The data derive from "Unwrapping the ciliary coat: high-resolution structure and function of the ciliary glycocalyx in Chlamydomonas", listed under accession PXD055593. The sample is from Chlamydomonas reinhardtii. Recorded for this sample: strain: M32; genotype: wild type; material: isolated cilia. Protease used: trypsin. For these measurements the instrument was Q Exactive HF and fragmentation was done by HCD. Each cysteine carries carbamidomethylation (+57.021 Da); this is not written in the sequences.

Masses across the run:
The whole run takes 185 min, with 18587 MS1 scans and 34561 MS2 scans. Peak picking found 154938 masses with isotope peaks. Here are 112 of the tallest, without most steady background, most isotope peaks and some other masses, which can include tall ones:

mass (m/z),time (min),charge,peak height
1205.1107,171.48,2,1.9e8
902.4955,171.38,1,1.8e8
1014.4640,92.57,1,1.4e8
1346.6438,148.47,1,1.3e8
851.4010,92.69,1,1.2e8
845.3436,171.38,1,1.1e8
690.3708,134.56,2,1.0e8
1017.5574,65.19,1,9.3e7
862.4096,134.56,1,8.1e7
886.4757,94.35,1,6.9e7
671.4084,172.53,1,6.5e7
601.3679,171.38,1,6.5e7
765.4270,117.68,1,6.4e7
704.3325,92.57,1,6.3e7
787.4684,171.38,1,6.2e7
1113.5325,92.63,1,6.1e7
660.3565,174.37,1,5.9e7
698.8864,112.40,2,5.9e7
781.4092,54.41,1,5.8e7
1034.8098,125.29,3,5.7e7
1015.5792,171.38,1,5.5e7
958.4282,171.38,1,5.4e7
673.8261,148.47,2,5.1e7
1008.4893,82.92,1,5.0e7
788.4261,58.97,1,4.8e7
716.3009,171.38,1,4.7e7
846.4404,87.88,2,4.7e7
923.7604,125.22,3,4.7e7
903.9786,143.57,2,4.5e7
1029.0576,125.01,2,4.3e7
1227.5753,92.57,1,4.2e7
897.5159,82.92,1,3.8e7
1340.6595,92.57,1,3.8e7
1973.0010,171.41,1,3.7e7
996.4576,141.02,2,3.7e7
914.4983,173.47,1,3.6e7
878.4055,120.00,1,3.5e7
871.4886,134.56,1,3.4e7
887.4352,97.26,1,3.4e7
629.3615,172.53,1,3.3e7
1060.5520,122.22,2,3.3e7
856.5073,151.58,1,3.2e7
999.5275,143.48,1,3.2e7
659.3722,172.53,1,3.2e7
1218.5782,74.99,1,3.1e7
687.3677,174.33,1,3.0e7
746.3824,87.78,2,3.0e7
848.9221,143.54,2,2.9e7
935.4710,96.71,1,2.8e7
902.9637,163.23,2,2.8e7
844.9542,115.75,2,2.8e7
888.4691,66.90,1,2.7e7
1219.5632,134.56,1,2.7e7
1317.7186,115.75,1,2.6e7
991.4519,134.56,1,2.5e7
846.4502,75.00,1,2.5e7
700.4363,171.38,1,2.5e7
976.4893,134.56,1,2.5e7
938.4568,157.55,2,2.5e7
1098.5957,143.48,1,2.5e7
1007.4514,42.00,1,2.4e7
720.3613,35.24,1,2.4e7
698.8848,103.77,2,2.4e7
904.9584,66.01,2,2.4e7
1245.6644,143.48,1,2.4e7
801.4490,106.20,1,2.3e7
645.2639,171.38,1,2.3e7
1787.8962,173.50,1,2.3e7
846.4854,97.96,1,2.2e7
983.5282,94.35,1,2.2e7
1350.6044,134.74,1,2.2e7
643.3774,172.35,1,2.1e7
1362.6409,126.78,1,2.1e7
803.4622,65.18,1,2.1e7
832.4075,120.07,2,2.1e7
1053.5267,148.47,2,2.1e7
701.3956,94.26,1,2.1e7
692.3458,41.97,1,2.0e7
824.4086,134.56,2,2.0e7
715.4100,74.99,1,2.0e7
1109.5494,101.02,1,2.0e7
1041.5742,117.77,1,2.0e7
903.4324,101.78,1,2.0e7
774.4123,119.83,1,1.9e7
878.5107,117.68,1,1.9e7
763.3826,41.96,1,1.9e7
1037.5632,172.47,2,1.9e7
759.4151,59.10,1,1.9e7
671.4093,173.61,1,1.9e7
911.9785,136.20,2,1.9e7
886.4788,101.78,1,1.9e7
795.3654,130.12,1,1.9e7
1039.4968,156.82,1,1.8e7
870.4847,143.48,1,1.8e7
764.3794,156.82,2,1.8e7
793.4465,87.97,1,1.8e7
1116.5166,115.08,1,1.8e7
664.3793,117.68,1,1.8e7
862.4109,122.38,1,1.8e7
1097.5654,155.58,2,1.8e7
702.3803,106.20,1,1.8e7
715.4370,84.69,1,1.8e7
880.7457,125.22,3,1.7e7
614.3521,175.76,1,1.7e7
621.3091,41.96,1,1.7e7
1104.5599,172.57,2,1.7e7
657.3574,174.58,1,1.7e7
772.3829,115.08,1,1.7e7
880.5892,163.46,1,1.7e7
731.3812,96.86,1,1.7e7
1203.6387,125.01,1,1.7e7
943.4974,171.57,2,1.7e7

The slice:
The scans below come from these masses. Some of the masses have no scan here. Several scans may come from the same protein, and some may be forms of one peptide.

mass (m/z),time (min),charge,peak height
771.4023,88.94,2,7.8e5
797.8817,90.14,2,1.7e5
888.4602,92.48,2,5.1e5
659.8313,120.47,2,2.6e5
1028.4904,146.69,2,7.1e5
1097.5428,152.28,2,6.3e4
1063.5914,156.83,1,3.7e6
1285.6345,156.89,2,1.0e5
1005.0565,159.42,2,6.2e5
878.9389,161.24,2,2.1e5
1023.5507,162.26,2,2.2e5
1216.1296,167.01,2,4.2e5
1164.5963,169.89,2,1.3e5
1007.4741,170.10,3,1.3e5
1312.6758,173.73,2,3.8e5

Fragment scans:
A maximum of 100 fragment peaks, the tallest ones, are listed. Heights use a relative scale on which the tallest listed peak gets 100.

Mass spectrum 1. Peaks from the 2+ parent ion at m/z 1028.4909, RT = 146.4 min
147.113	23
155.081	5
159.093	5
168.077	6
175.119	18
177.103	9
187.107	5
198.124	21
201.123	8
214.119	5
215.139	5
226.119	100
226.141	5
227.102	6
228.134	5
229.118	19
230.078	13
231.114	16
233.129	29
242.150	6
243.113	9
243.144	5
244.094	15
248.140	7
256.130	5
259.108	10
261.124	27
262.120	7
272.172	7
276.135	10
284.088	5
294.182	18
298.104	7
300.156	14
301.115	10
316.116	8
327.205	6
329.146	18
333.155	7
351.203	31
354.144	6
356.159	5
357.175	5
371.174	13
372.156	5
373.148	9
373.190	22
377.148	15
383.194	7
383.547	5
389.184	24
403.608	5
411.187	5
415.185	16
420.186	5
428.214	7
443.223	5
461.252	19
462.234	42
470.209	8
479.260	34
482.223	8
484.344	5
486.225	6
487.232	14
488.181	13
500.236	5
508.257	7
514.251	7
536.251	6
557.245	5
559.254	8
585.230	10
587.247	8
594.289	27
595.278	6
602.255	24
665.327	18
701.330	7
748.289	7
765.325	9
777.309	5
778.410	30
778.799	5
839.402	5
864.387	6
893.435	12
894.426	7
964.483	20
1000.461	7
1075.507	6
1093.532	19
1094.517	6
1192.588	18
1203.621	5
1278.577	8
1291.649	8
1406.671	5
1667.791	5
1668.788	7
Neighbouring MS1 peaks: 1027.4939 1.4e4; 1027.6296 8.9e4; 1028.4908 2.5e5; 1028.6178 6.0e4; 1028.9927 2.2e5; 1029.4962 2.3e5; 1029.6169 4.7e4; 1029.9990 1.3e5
Putative peptide: YPQFNDVVEADLADQGFK (firm)
From: Dynein-1-alpha heavy chain, flagellar inner arm I1 complex (DHC1, Q9SMH3)
Ion assignments:
* 147.113 = y1
* 294.182 = y2
* 351.203 = y3
* 479.260 = y4
* 594.289 = y5
* 665.327 = y6
* 778.410 = y7
* 893.435 = y8
* 964.483 = y9
* 1093.532 = y10
* 1192.588 = y11
* 1291.649 = y12
* 1406.671 = y13
* 1667.791 = y15
* 261.124 = b2
* 389.184 = b3
* 536.251 = b4
* 765.325 = b6
* 864.387 = b7
* 1278.577 = b11
* 461.252 = y4-H2O
* 462.234 = y4-NH3
* 1075.507 = y10-H2O
* 243.113 = b2-H2O
* 371.174 = b3-H2O
* 372.156 = b3-NH3
* 748.289 = b6-NH3
* 233.129 = a2
* 508.257 = a4
* 298.104 = internal-EAD-H2O
* 300.156 = internal-VEA
* 301.115 = internal-DQG
* 316.116 = internal-EAD
* 329.146 = internal-NDV
* 333.155 = internal-QGF
* 373.190 = internal-PQF
* 377.148 = internal-FND
* 415.185 = internal-VEAD
* 428.214 = internal-NDVV
* 487.232 = internal-PQFN
* 602.255 = internal-PQFND
* 701.330 = internal-PQFNDV
* 1668.788 = y15 13C

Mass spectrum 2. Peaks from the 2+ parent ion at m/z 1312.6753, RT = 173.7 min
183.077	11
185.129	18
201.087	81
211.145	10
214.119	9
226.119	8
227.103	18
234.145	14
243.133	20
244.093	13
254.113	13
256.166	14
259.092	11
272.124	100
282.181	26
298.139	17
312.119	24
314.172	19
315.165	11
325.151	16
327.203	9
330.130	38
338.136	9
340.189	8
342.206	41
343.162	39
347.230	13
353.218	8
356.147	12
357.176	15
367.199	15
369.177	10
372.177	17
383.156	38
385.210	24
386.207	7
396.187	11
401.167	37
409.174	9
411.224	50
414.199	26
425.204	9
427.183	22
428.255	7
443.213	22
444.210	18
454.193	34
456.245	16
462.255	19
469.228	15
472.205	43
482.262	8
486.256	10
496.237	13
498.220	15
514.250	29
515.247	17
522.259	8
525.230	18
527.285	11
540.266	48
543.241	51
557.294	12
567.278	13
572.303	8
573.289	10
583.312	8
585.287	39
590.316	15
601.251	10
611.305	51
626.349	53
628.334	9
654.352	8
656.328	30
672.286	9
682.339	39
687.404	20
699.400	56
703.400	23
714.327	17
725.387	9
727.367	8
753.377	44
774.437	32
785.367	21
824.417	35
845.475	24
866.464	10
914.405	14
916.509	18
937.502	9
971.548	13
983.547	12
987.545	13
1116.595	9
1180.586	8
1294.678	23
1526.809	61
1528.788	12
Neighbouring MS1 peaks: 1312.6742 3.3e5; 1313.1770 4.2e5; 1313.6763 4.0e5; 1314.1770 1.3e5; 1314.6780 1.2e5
Putative peptide: AEAEAALEEAIPALEEAAAALQDLSK (firm)
From: Dynein-1-alpha heavy chain, flagellar inner arm I1 complex (DHC1, Q9SMH3)
Ion assignments:
* 234.145 = y2
* 347.230 = y3
* 462.255 = y4
* 590.316 = y5
* 703.400 = y6
* 774.437 = y7
* 845.475 = y8
* 916.509 = y9
* 987.545 = y10
* 1116.595 = y11
* 1526.809 = y15
* 201.087 = b2
* 272.124 = b3
* 401.167 = b4
* 472.205 = b5
* 543.241 = b6
* 656.328 = b7
* 785.367 = b8
* 914.405 = b9
* 572.303 = y5-H2O
* 573.289 = y5-NH3
* 183.077 = b2-H2O
* 254.113 = b3-H2O
* 383.156 = b4-H2O
* 454.193 = b5-H2O
* 525.230 = b6-H2O
* 444.210 = a5
* 515.247 = a6
* 628.334 = a7
* 214.119 = internal-AAA
* 256.166 = internal-AAL
* 282.181 = internal-AIP
* 312.119 = internal-EAE-H2O
* 314.172 = internal-ALE
* 327.203 = internal-AAAL
* 330.130 = internal-EAE
* 343.162 = internal-AEAA
* 353.218 = internal-AIPA
* 357.176 = internal-LQD
* 372.177 = internal-LEE
* 385.210 = internal-EAAL
* 411.224 = internal-EAIP
* 443.213 = internal-ALEE
* 540.266 = internal-PALEE
* 611.305 = internal-PALEEA

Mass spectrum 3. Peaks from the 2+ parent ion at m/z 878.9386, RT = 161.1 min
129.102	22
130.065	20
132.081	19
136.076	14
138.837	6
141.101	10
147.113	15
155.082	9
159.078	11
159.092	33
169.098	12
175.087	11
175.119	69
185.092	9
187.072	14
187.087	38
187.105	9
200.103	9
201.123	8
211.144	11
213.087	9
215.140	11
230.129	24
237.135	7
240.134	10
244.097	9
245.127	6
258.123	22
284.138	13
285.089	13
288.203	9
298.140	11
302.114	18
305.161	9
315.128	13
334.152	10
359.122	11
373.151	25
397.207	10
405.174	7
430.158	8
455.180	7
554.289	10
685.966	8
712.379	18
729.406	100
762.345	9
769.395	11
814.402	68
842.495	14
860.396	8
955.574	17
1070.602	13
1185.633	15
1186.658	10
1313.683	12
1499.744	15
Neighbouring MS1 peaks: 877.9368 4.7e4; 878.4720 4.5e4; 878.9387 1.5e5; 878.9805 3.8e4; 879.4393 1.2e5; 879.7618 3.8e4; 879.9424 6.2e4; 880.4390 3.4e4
Putative peptide: AWDAQDDLIPWGTLR (firm)
From: Dynein-1-alpha heavy chain, flagellar inner arm I1 complex (DHC1, Q9SMH3)
Ion assignments:
* 175.119 = y1
* 288.203 = y2
* 729.406 = y6
* 842.495 = y7
* 955.574 = y8
* 1070.602 = y9
* 1185.633 = y10
* 1313.683 = y11
* 1499.744 = y13
* 258.123 = b2
* 373.151 = b3
* 712.379 = y6-NH3
* 230.129 = a2
* 159.078 = internal-GT
* 187.072 = internal-DA
* 200.103 = internal-AQ
* 211.144 = internal-IP
* 215.140 = internal-TL
* 284.138 = internal-PW
* 302.114 = internal-WD
* 315.128 = internal-DAQ
* 359.122 = internal-QDD
* 430.158 = internal-DAQD
* 159.092 = W immonium

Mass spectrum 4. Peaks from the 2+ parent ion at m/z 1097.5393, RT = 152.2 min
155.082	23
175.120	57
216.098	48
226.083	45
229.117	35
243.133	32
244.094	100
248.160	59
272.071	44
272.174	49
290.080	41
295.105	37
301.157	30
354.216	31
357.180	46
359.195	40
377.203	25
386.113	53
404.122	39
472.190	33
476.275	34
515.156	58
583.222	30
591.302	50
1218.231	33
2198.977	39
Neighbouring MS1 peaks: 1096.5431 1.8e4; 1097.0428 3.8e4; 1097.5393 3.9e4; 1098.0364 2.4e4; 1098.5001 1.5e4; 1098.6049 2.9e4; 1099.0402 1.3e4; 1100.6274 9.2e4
Putative peptide: ECNELLEVISTNTVDVETK selected as M+1 (good)
From: Dynein-1-alpha heavy chain, flagellar inner arm I1 complex (DHC1, Q9SMH3)
Ion assignments:
* 248.160 = y2
* 377.203 = y3
* 476.275 = y4
* 591.302 = y5
* 290.080 = b2
* 404.122 = b3
* 359.195 = y3-H2O
* 272.071 = b2-H2O
* 386.113 = b3-H2O
* 515.156 = b4-H2O
* 357.180 = internal-NEL

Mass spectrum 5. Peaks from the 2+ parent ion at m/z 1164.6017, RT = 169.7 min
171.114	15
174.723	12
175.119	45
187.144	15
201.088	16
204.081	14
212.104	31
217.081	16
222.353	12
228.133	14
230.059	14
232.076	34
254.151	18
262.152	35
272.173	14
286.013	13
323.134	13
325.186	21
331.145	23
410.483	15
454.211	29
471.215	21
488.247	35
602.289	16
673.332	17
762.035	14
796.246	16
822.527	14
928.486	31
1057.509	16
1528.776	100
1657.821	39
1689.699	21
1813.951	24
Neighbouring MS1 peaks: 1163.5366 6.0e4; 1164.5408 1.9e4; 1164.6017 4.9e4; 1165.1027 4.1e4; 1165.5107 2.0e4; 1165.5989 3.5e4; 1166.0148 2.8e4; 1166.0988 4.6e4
Putative peptide: ACLGLGVEPNLFEAAIANPESR (good)
From: Dynein-1-alpha heavy chain, flagellar inner arm I1 complex (DHC1, Q9SMH3)
Ion assignments:
* 175.119 = y1
* 262.152 = y2
* 488.247 = y4
* 602.289 = y5
* 673.332 = y6
* 928.486 = y9
* 1528.776 = y14
* 1657.821 = y15
* 232.076 = b2
* 204.081 = a2
* 171.114 = internal-LG
* 201.088 = internal-EA
* 212.104 = internal-PN
* 217.081 = internal-ES
* 228.133 = internal-NL
* 325.186 = internal-PNL
* 331.145 = internal-CLG

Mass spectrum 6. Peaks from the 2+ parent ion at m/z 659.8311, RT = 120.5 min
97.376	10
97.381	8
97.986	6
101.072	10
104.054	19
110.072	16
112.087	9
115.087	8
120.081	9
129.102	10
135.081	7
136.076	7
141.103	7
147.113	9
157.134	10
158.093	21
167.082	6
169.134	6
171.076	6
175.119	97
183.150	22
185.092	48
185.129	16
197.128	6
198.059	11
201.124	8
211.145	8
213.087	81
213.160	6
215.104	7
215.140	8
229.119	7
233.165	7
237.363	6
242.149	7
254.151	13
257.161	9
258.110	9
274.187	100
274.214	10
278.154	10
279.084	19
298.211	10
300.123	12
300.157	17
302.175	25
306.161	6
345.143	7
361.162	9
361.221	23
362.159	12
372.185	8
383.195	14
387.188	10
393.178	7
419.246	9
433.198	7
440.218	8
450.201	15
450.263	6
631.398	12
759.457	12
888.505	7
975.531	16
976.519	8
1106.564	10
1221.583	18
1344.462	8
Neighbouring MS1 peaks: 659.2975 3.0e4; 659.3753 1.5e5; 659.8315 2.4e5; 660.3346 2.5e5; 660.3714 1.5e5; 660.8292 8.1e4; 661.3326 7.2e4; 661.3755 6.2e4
Putative peptide: PDMSEQLVLMR (firm)
From: Dynein-1-alpha heavy chain, flagellar inner arm I1 complex (DHC1, Q9SMH3)
Ion assignments:
* 175.119 = y1
* 306.161 = y2
* 419.246 = y3
* 631.398 = y5
* 759.457 = y6
* 888.505 = y7
* 975.531 = y8
* 1106.564 = y9
* 1221.583 = y10
* 213.087 = b2
* 158.093 = y1-NH3
* 185.092 = a2
* 345.143 = internal-SEQ
* 101.072 = Q immonium
* 104.054 = M immonium
* 112.087 = R-NH3 immonium

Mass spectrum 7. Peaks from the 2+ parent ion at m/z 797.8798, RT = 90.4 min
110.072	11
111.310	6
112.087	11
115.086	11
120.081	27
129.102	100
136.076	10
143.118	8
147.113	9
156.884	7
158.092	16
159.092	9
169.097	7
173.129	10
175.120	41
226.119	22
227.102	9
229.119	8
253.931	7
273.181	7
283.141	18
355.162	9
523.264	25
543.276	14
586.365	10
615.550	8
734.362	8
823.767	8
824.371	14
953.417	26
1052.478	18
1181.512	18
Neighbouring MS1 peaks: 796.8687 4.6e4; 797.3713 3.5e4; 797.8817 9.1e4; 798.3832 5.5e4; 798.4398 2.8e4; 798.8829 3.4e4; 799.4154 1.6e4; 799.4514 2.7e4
Putative peptide: LGDKEVEWDSNFR (firm)
From: Dynein-1-alpha heavy chain, flagellar inner arm I1 complex (DHC1, Q9SMH3)
Ion assignments:
* 175.120 = y1
* 523.264 = y4
* 824.371 = y6
* 953.417 = y7
* 1052.478 = y8
* 1181.512 = y9
* 543.276 = b5
* 158.092 = y1-NH3
* 143.118 = a2
* 229.119 = internal-EV
* 112.087 = R-NH3 immonium
* 120.081 = F immonium
* 159.092 = W immonium

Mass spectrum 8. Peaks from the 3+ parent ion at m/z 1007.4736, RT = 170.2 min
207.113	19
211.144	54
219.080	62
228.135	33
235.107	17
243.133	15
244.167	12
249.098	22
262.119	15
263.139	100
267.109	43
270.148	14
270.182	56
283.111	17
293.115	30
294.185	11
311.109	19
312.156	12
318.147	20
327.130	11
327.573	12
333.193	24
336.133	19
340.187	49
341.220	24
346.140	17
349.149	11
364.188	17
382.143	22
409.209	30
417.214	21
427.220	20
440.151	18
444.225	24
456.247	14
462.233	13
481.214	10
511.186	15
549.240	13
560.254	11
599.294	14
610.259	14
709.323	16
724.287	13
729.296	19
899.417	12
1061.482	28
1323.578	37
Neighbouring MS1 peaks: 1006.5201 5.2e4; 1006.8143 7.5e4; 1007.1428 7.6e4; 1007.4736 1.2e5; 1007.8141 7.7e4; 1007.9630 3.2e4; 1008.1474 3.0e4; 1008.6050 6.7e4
Putative peptide: VVAM(ox)YEPIESISFNVFDYGNQHEWK selected as M+2 (fair); or VVAM(ox)YEPIESISFN(deam)VFDYGNQHEWK selected as M+1 (speculative)
A deamidated peptide is hard to tell from a heavier isotope of the unmodified one.
From: Dynein-1-alpha heavy chain, flagellar inner arm I1 complex (DHC1, Q9SMH3)
Ion assignments for the first candidate:
* 333.193 = y2
* 462.233 = y3
* 599.294 = y4
* 1061.482 = y8
* 1323.578 = y10
* 270.182 = b3
* 417.214 = b4
* 709.323 = b6
* 444.225 = y3-H2O
* 318.147 = internal-VAM(ox)
* 340.187 = internal-EPI
* 349.149 = internal-SFN
* 382.143 = internal-AM(ox)Y
* 427.220 = internal-PIES
* 440.151 = internal-M(ox)YE
* 481.214 = internal-VAM(ox)Y
* 511.186 = internal-AM(ox)YE

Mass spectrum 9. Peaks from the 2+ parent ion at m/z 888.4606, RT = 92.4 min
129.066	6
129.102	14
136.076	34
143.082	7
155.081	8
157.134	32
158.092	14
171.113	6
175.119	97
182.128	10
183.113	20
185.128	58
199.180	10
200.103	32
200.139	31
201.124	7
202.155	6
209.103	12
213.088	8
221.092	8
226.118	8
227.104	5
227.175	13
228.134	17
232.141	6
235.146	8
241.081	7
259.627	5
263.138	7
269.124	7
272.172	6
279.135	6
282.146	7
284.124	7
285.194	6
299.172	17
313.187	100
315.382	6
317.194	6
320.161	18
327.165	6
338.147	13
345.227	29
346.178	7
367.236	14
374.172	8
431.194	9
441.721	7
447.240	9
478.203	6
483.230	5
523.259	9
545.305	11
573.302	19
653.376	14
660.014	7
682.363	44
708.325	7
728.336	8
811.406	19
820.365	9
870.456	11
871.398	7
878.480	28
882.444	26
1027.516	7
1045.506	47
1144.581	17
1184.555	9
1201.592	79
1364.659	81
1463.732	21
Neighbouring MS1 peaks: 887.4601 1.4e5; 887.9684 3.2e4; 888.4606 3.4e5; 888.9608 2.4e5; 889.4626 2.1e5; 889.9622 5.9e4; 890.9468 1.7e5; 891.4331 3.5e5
Putative peptide: LAQVYGVYAEHAEAVR (firm)
From: Dynein-1-alpha heavy chain, flagellar inner arm I1 complex (DHC1, Q9SMH3)
Ion assignments:
* 175.119 = y1
* 345.227 = y3
* 545.305 = y5
* 682.363 = y6
* 811.406 = y7
* 882.444 = y8
* 441.721 = y8++
* 1045.506 = y9
* 523.259 = y9++
* 1144.581 = y10
* 1201.592 = y11
* 1364.659 = y12
* 1463.732 = y13
* 185.128 = b2
* 313.187 = b3
* 158.092 = y1-NH3
* 157.134 = a2
* 285.194 = a3
* 171.113 = internal-AV
* 200.103 = internal-AQ
* 200.139 = internal-QV-CO
* 209.103 = internal-HA
* 221.092 = internal-YG
* 228.134 = internal-QV
* 235.146 = internal-VY-CO
* 263.138 = internal-VY
* 299.172 = internal-AQV
* 320.161 = internal-VYG
* 338.147 = internal-AEH
* 136.076 = Y immonium

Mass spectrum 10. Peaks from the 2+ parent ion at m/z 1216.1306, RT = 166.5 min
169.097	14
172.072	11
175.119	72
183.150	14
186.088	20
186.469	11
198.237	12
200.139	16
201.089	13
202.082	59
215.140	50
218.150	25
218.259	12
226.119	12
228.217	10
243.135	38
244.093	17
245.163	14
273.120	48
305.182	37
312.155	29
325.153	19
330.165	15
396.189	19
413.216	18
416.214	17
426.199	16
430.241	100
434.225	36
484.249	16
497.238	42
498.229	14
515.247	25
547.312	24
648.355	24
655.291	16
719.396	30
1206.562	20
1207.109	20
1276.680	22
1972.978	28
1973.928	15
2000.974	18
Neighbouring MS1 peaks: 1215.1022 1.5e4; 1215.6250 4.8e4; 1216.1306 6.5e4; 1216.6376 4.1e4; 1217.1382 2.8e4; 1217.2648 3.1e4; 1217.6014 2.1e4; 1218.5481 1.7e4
Putative peptide: ELSNAQGNILDNSELIATLESAK selected as M+1 (fair); or ELSNAQGNILDN(deam)SELIATLESAK (speculative)
A deamidated peptide is hard to tell from a heavier isotope of the unmodified one.
From: Dynein-1-alpha heavy chain, flagellar inner arm I1 complex (DHC1, Q9SMH3)
Ion assignments for the first candidate:
* 218.150 = y2
* 305.182 = y3
* 434.225 = y4
* 547.312 = y5
* 648.355 = y6
* 719.396 = y7
* 243.135 = b2
* 330.165 = b3
* 515.247 = b5
* 200.139 = y2-H2O
* 416.214 = y4-H2O
* 312.155 = b3-H2O
* 426.199 = b4-H2O
* 497.238 = b5-H2O
* 215.140 = a2
* 1207.109 = precursor-NH3++
* 172.072 = internal-GN
* 186.088 = internal-NA
* 202.082 = internal-SN
* 273.120 = internal-SNA
* 413.216 = internal-QGNI

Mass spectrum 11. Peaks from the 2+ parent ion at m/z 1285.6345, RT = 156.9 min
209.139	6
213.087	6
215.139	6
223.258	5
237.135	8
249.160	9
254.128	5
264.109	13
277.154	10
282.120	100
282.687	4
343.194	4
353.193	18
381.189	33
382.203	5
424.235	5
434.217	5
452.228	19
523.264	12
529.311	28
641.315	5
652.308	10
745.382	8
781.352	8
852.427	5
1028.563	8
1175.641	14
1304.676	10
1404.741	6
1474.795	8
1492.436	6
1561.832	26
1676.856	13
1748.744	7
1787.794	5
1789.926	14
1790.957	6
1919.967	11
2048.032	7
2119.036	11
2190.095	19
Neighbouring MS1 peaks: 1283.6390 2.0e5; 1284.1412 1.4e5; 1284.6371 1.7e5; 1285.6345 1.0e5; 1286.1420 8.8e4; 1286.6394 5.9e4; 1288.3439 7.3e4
Putative peptide: SGHVAAEELDSAVEFGLLSEGPSLR (good)
From: Dynein-1-alpha heavy chain, flagellar inner arm I1 complex (DHC1, Q9SMH3)
Ion assignments:
* 529.311 = y5
* 745.382 = y7
* 1028.563 = y10
* 1175.641 = y11
* 1304.676 = y12
* 1474.795 = y14
* 1561.832 = y15
* 1676.856 = y16
* 1789.926 = y17
* 2048.032 = y19
* 2119.036 = y20
* 2190.095 = y21
* 282.120 = b3
* 381.189 = b4
* 452.228 = b5
* 523.264 = b6
* 652.308 = b7
* 781.352 = b8
* 641.315 = y6-NH3
* 264.109 = b3-H2O
* 434.217 = b5-H2O
* 254.128 = a3
* 353.193 = a4
* 209.139 = internal-HV-CO
* 237.135 = internal-HV

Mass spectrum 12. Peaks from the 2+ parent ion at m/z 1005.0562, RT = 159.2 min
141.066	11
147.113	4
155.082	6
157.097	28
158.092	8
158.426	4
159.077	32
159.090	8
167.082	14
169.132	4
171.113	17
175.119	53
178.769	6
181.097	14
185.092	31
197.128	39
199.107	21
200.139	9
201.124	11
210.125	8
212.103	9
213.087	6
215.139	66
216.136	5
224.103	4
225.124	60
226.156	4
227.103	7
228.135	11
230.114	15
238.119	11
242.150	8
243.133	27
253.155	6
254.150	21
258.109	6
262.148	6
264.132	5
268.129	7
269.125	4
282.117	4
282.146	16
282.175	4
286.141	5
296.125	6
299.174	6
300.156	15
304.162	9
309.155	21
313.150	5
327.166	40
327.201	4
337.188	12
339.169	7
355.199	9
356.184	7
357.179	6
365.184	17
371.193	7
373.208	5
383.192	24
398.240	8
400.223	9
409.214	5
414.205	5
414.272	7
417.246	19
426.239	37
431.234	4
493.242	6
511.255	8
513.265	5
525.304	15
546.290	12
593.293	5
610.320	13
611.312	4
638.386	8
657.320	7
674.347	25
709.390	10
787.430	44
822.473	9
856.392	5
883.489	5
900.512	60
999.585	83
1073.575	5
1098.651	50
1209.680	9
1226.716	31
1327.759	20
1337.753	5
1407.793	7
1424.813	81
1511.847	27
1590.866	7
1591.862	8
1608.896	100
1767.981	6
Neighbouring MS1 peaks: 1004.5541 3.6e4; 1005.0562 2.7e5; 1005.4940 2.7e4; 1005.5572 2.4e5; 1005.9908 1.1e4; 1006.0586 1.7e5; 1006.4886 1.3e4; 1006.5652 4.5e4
Putative peptide: ELGTPSPTQVVLLQELER (firm)
From: Dynein-1-alpha heavy chain, flagellar inner arm I1 complex (DHC1, Q9SMH3)
Ion assignments:
* 175.119 = y1
* 304.162 = y2
* 417.246 = y3
* 546.290 = y4
* 674.347 = y5
* 787.430 = y6
* 900.512 = y7
* 999.585 = y8
* 1098.651 = y9
* 1226.716 = y10
* 1327.759 = y11
* 1424.813 = y12
* 1511.847 = y13
* 1608.896 = y14
* 243.133 = b2
* 300.156 = b3
* 158.092 = y1-NH3
* 400.223 = y3-NH3
* 657.320 = y5-NH3
* 883.489 = y7-NH3
* 1209.680 = y10-NH3
* 1407.793 = y12-NH3
* 1591.862 = y14-NH3
* 225.124 = b2-H2O
* 282.146 = b3-H2O
* 383.192 = b4-H2O
* 215.139 = a2
* 141.066 = internal-GT-H2O
* 157.097 = internal-PS-CO
* 159.077 = internal-GT
* 167.082 = internal-PS-H2O
* 171.113 = internal-LG
* 181.097 = internal-TP-H2O
* 185.092 = internal-PS
* 199.107 = internal-TP
* 200.139 = internal-QV-CO
* 212.103 = internal-TQ-H2O
* 228.135 = internal-QV
* 230.114 = internal-TQ
* 242.150 = internal-LQ
* 258.109 = internal-QE
* 268.129 = internal-TPS-H2O
* 286.141 = internal-TPS
* 309.155 = internal-PTQ-H2O
* 327.166 = internal-PTQ
* 327.201 = internal-QVV
* 371.193 = internal-LQE
* 511.255 = internal-PSPTQ
* 525.304 = internal-PTQVV
* 610.320 = internal-PSPTQV
* 638.386 = internal-PTQVVL

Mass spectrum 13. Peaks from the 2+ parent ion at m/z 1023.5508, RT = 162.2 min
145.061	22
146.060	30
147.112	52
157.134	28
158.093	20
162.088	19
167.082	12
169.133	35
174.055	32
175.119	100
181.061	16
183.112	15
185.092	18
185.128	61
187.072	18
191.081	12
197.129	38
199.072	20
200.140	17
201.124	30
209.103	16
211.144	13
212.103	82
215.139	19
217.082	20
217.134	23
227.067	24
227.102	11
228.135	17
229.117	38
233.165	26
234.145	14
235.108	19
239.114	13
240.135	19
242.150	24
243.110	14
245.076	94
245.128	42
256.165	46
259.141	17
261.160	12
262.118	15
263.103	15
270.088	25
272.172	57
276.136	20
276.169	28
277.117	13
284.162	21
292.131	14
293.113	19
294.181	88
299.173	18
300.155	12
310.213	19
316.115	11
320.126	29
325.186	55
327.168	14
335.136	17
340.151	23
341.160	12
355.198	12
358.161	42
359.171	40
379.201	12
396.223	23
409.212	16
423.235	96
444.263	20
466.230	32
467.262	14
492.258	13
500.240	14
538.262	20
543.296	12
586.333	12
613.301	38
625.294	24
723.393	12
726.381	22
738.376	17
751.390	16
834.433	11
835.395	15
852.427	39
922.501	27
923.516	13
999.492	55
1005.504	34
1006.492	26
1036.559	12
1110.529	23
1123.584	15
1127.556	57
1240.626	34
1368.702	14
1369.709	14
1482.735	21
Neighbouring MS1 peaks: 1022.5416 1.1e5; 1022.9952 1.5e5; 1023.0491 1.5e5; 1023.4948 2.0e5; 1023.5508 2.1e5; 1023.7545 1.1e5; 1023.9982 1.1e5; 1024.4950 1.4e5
Putative peptide: FPNLAAHTLASPVLFGDFK selected as M+1 (firm)
From: Dynein-1-alpha heavy chain, flagellar inner arm I1 complex (DHC1, Q9SMH3)
Ion assignments:
* 147.112 = y1
* 294.181 = y2
* 409.212 = y3
* 466.230 = y4
* 613.301 = y5
* 726.381 = y6
* 922.501 = y8
* 245.128 = b2
* 359.171 = b3
* 543.296 = b5
* 751.390 = b7
* 852.427 = b8
* 1036.559 = b10
* 1123.584 = b11
* 276.169 = y2-H2O
* 341.160 = b3-H2O
* 834.433 = b8-H2O
* 217.134 = a2
* 723.393 = a7

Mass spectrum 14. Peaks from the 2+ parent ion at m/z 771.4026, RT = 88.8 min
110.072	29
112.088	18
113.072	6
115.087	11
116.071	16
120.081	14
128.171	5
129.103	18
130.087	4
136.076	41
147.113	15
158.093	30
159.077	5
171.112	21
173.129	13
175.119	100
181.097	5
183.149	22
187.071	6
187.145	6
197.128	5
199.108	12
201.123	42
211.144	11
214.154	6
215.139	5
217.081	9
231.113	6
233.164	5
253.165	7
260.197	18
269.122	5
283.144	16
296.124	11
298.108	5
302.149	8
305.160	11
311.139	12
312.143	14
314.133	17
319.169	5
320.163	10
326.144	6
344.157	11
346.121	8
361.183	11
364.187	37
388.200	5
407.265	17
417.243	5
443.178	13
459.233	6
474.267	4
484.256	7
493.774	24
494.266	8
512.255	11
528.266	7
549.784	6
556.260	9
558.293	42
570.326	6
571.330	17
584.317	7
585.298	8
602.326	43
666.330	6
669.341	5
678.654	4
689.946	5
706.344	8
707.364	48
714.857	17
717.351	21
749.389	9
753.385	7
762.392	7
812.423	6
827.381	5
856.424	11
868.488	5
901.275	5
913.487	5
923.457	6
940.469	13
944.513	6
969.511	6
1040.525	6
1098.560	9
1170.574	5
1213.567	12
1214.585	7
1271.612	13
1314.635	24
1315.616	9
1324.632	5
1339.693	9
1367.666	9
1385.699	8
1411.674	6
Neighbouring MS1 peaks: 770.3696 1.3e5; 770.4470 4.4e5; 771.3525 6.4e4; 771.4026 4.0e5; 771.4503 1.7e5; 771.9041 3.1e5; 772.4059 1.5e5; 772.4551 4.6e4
Putative peptide: LPTDEIRDQLGER (firm)
From: Dynein-1-alpha heavy chain, flagellar inner arm I1 complex (DHC1, Q9SMH3)
Ion assignments:
* 175.119 = y1
* 361.183 = y3
* 474.267 = y4
* 602.326 = y5
* 717.351 = y6
* 493.774 = y8++
* 558.293 = y9++
* 666.330 = y11++
* 714.857 = y12++
* 211.144 = b2
* 556.260 = b5
* 669.341 = b6
* 940.469 = b8
* 158.093 = y1-NH3
* 344.157 = y3-NH3
* 584.317 = y5-H2O
* 585.298 = y5-NH3
* 856.424 = y7-NH3
* 969.511 = y8-NH3
* 1098.560 = y9-NH3
* 549.784 = y9-NH3++
* 1314.635 = y11-NH3
* 1411.674 = y12-NH3
* 706.344 = y12-NH3++
* 183.149 = a2
* 528.266 = a5
* 762.392 = precursor-H2O++
* 296.124 = internal-PTD-H2O
* 314.133 = internal-PTD
* 443.178 = internal-PTDE
* 112.088 = R-NH3 immonium

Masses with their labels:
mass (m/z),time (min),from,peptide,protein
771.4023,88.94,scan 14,LPTDEIRDQLGER,DHC1
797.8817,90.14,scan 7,LGDKEVEWDSNFR,DHC1
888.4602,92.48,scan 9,LAQVYGVYAEHAEAVR,DHC1
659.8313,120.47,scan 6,PDMSEQLVLMR,DHC1
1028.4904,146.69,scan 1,YPQFNDVVEADLADQGFK,DHC1
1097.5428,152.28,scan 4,ECNELLEVISTNTVDVETK selected as M+1,DHC1
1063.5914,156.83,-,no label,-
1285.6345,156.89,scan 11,SGHVAAEELDSAVEFGLLSEGPSLR,DHC1
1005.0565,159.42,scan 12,ELGTPSPTQVVLLQELER,DHC1
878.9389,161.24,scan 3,AWDAQDDLIPWGTLR,DHC1
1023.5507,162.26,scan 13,FPNLAAHTLASPVLFGDFK selected as M+1,DHC1
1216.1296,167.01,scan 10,ELSNAQGNILDNSELIATLESAK selected as M+1 (uncertain),DHC1
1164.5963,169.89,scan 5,ACLGLGVEPNLFEAAIANPESR,DHC1
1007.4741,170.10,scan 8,VVAM(ox)YEPIESISFNVFDYGNQHEWK selected as M+2 (uncertain),DHC1
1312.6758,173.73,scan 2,AEAEAALEEAIPALEEAAAALQDLSK,DHC1

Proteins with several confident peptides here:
- Scans 1, 2, 3, 4, 5, 6, 7, 8, 9, 10, 11, 12, 13 and 14: 14 peptides of Dynein-1-alpha heavy chain, flagellar inner arm I1 complex (DHC1, Q9SMH3). These scans cover residues 12-33, 202-226, 575-599, 1393-1408, 2150-2160, 2196-2213, 2750-2762, 2852-2870, 3222-3240, 3263-3288, 3655-3667, 3743-3765, 4221-4235 and 4377-4394 of its 4625 residues.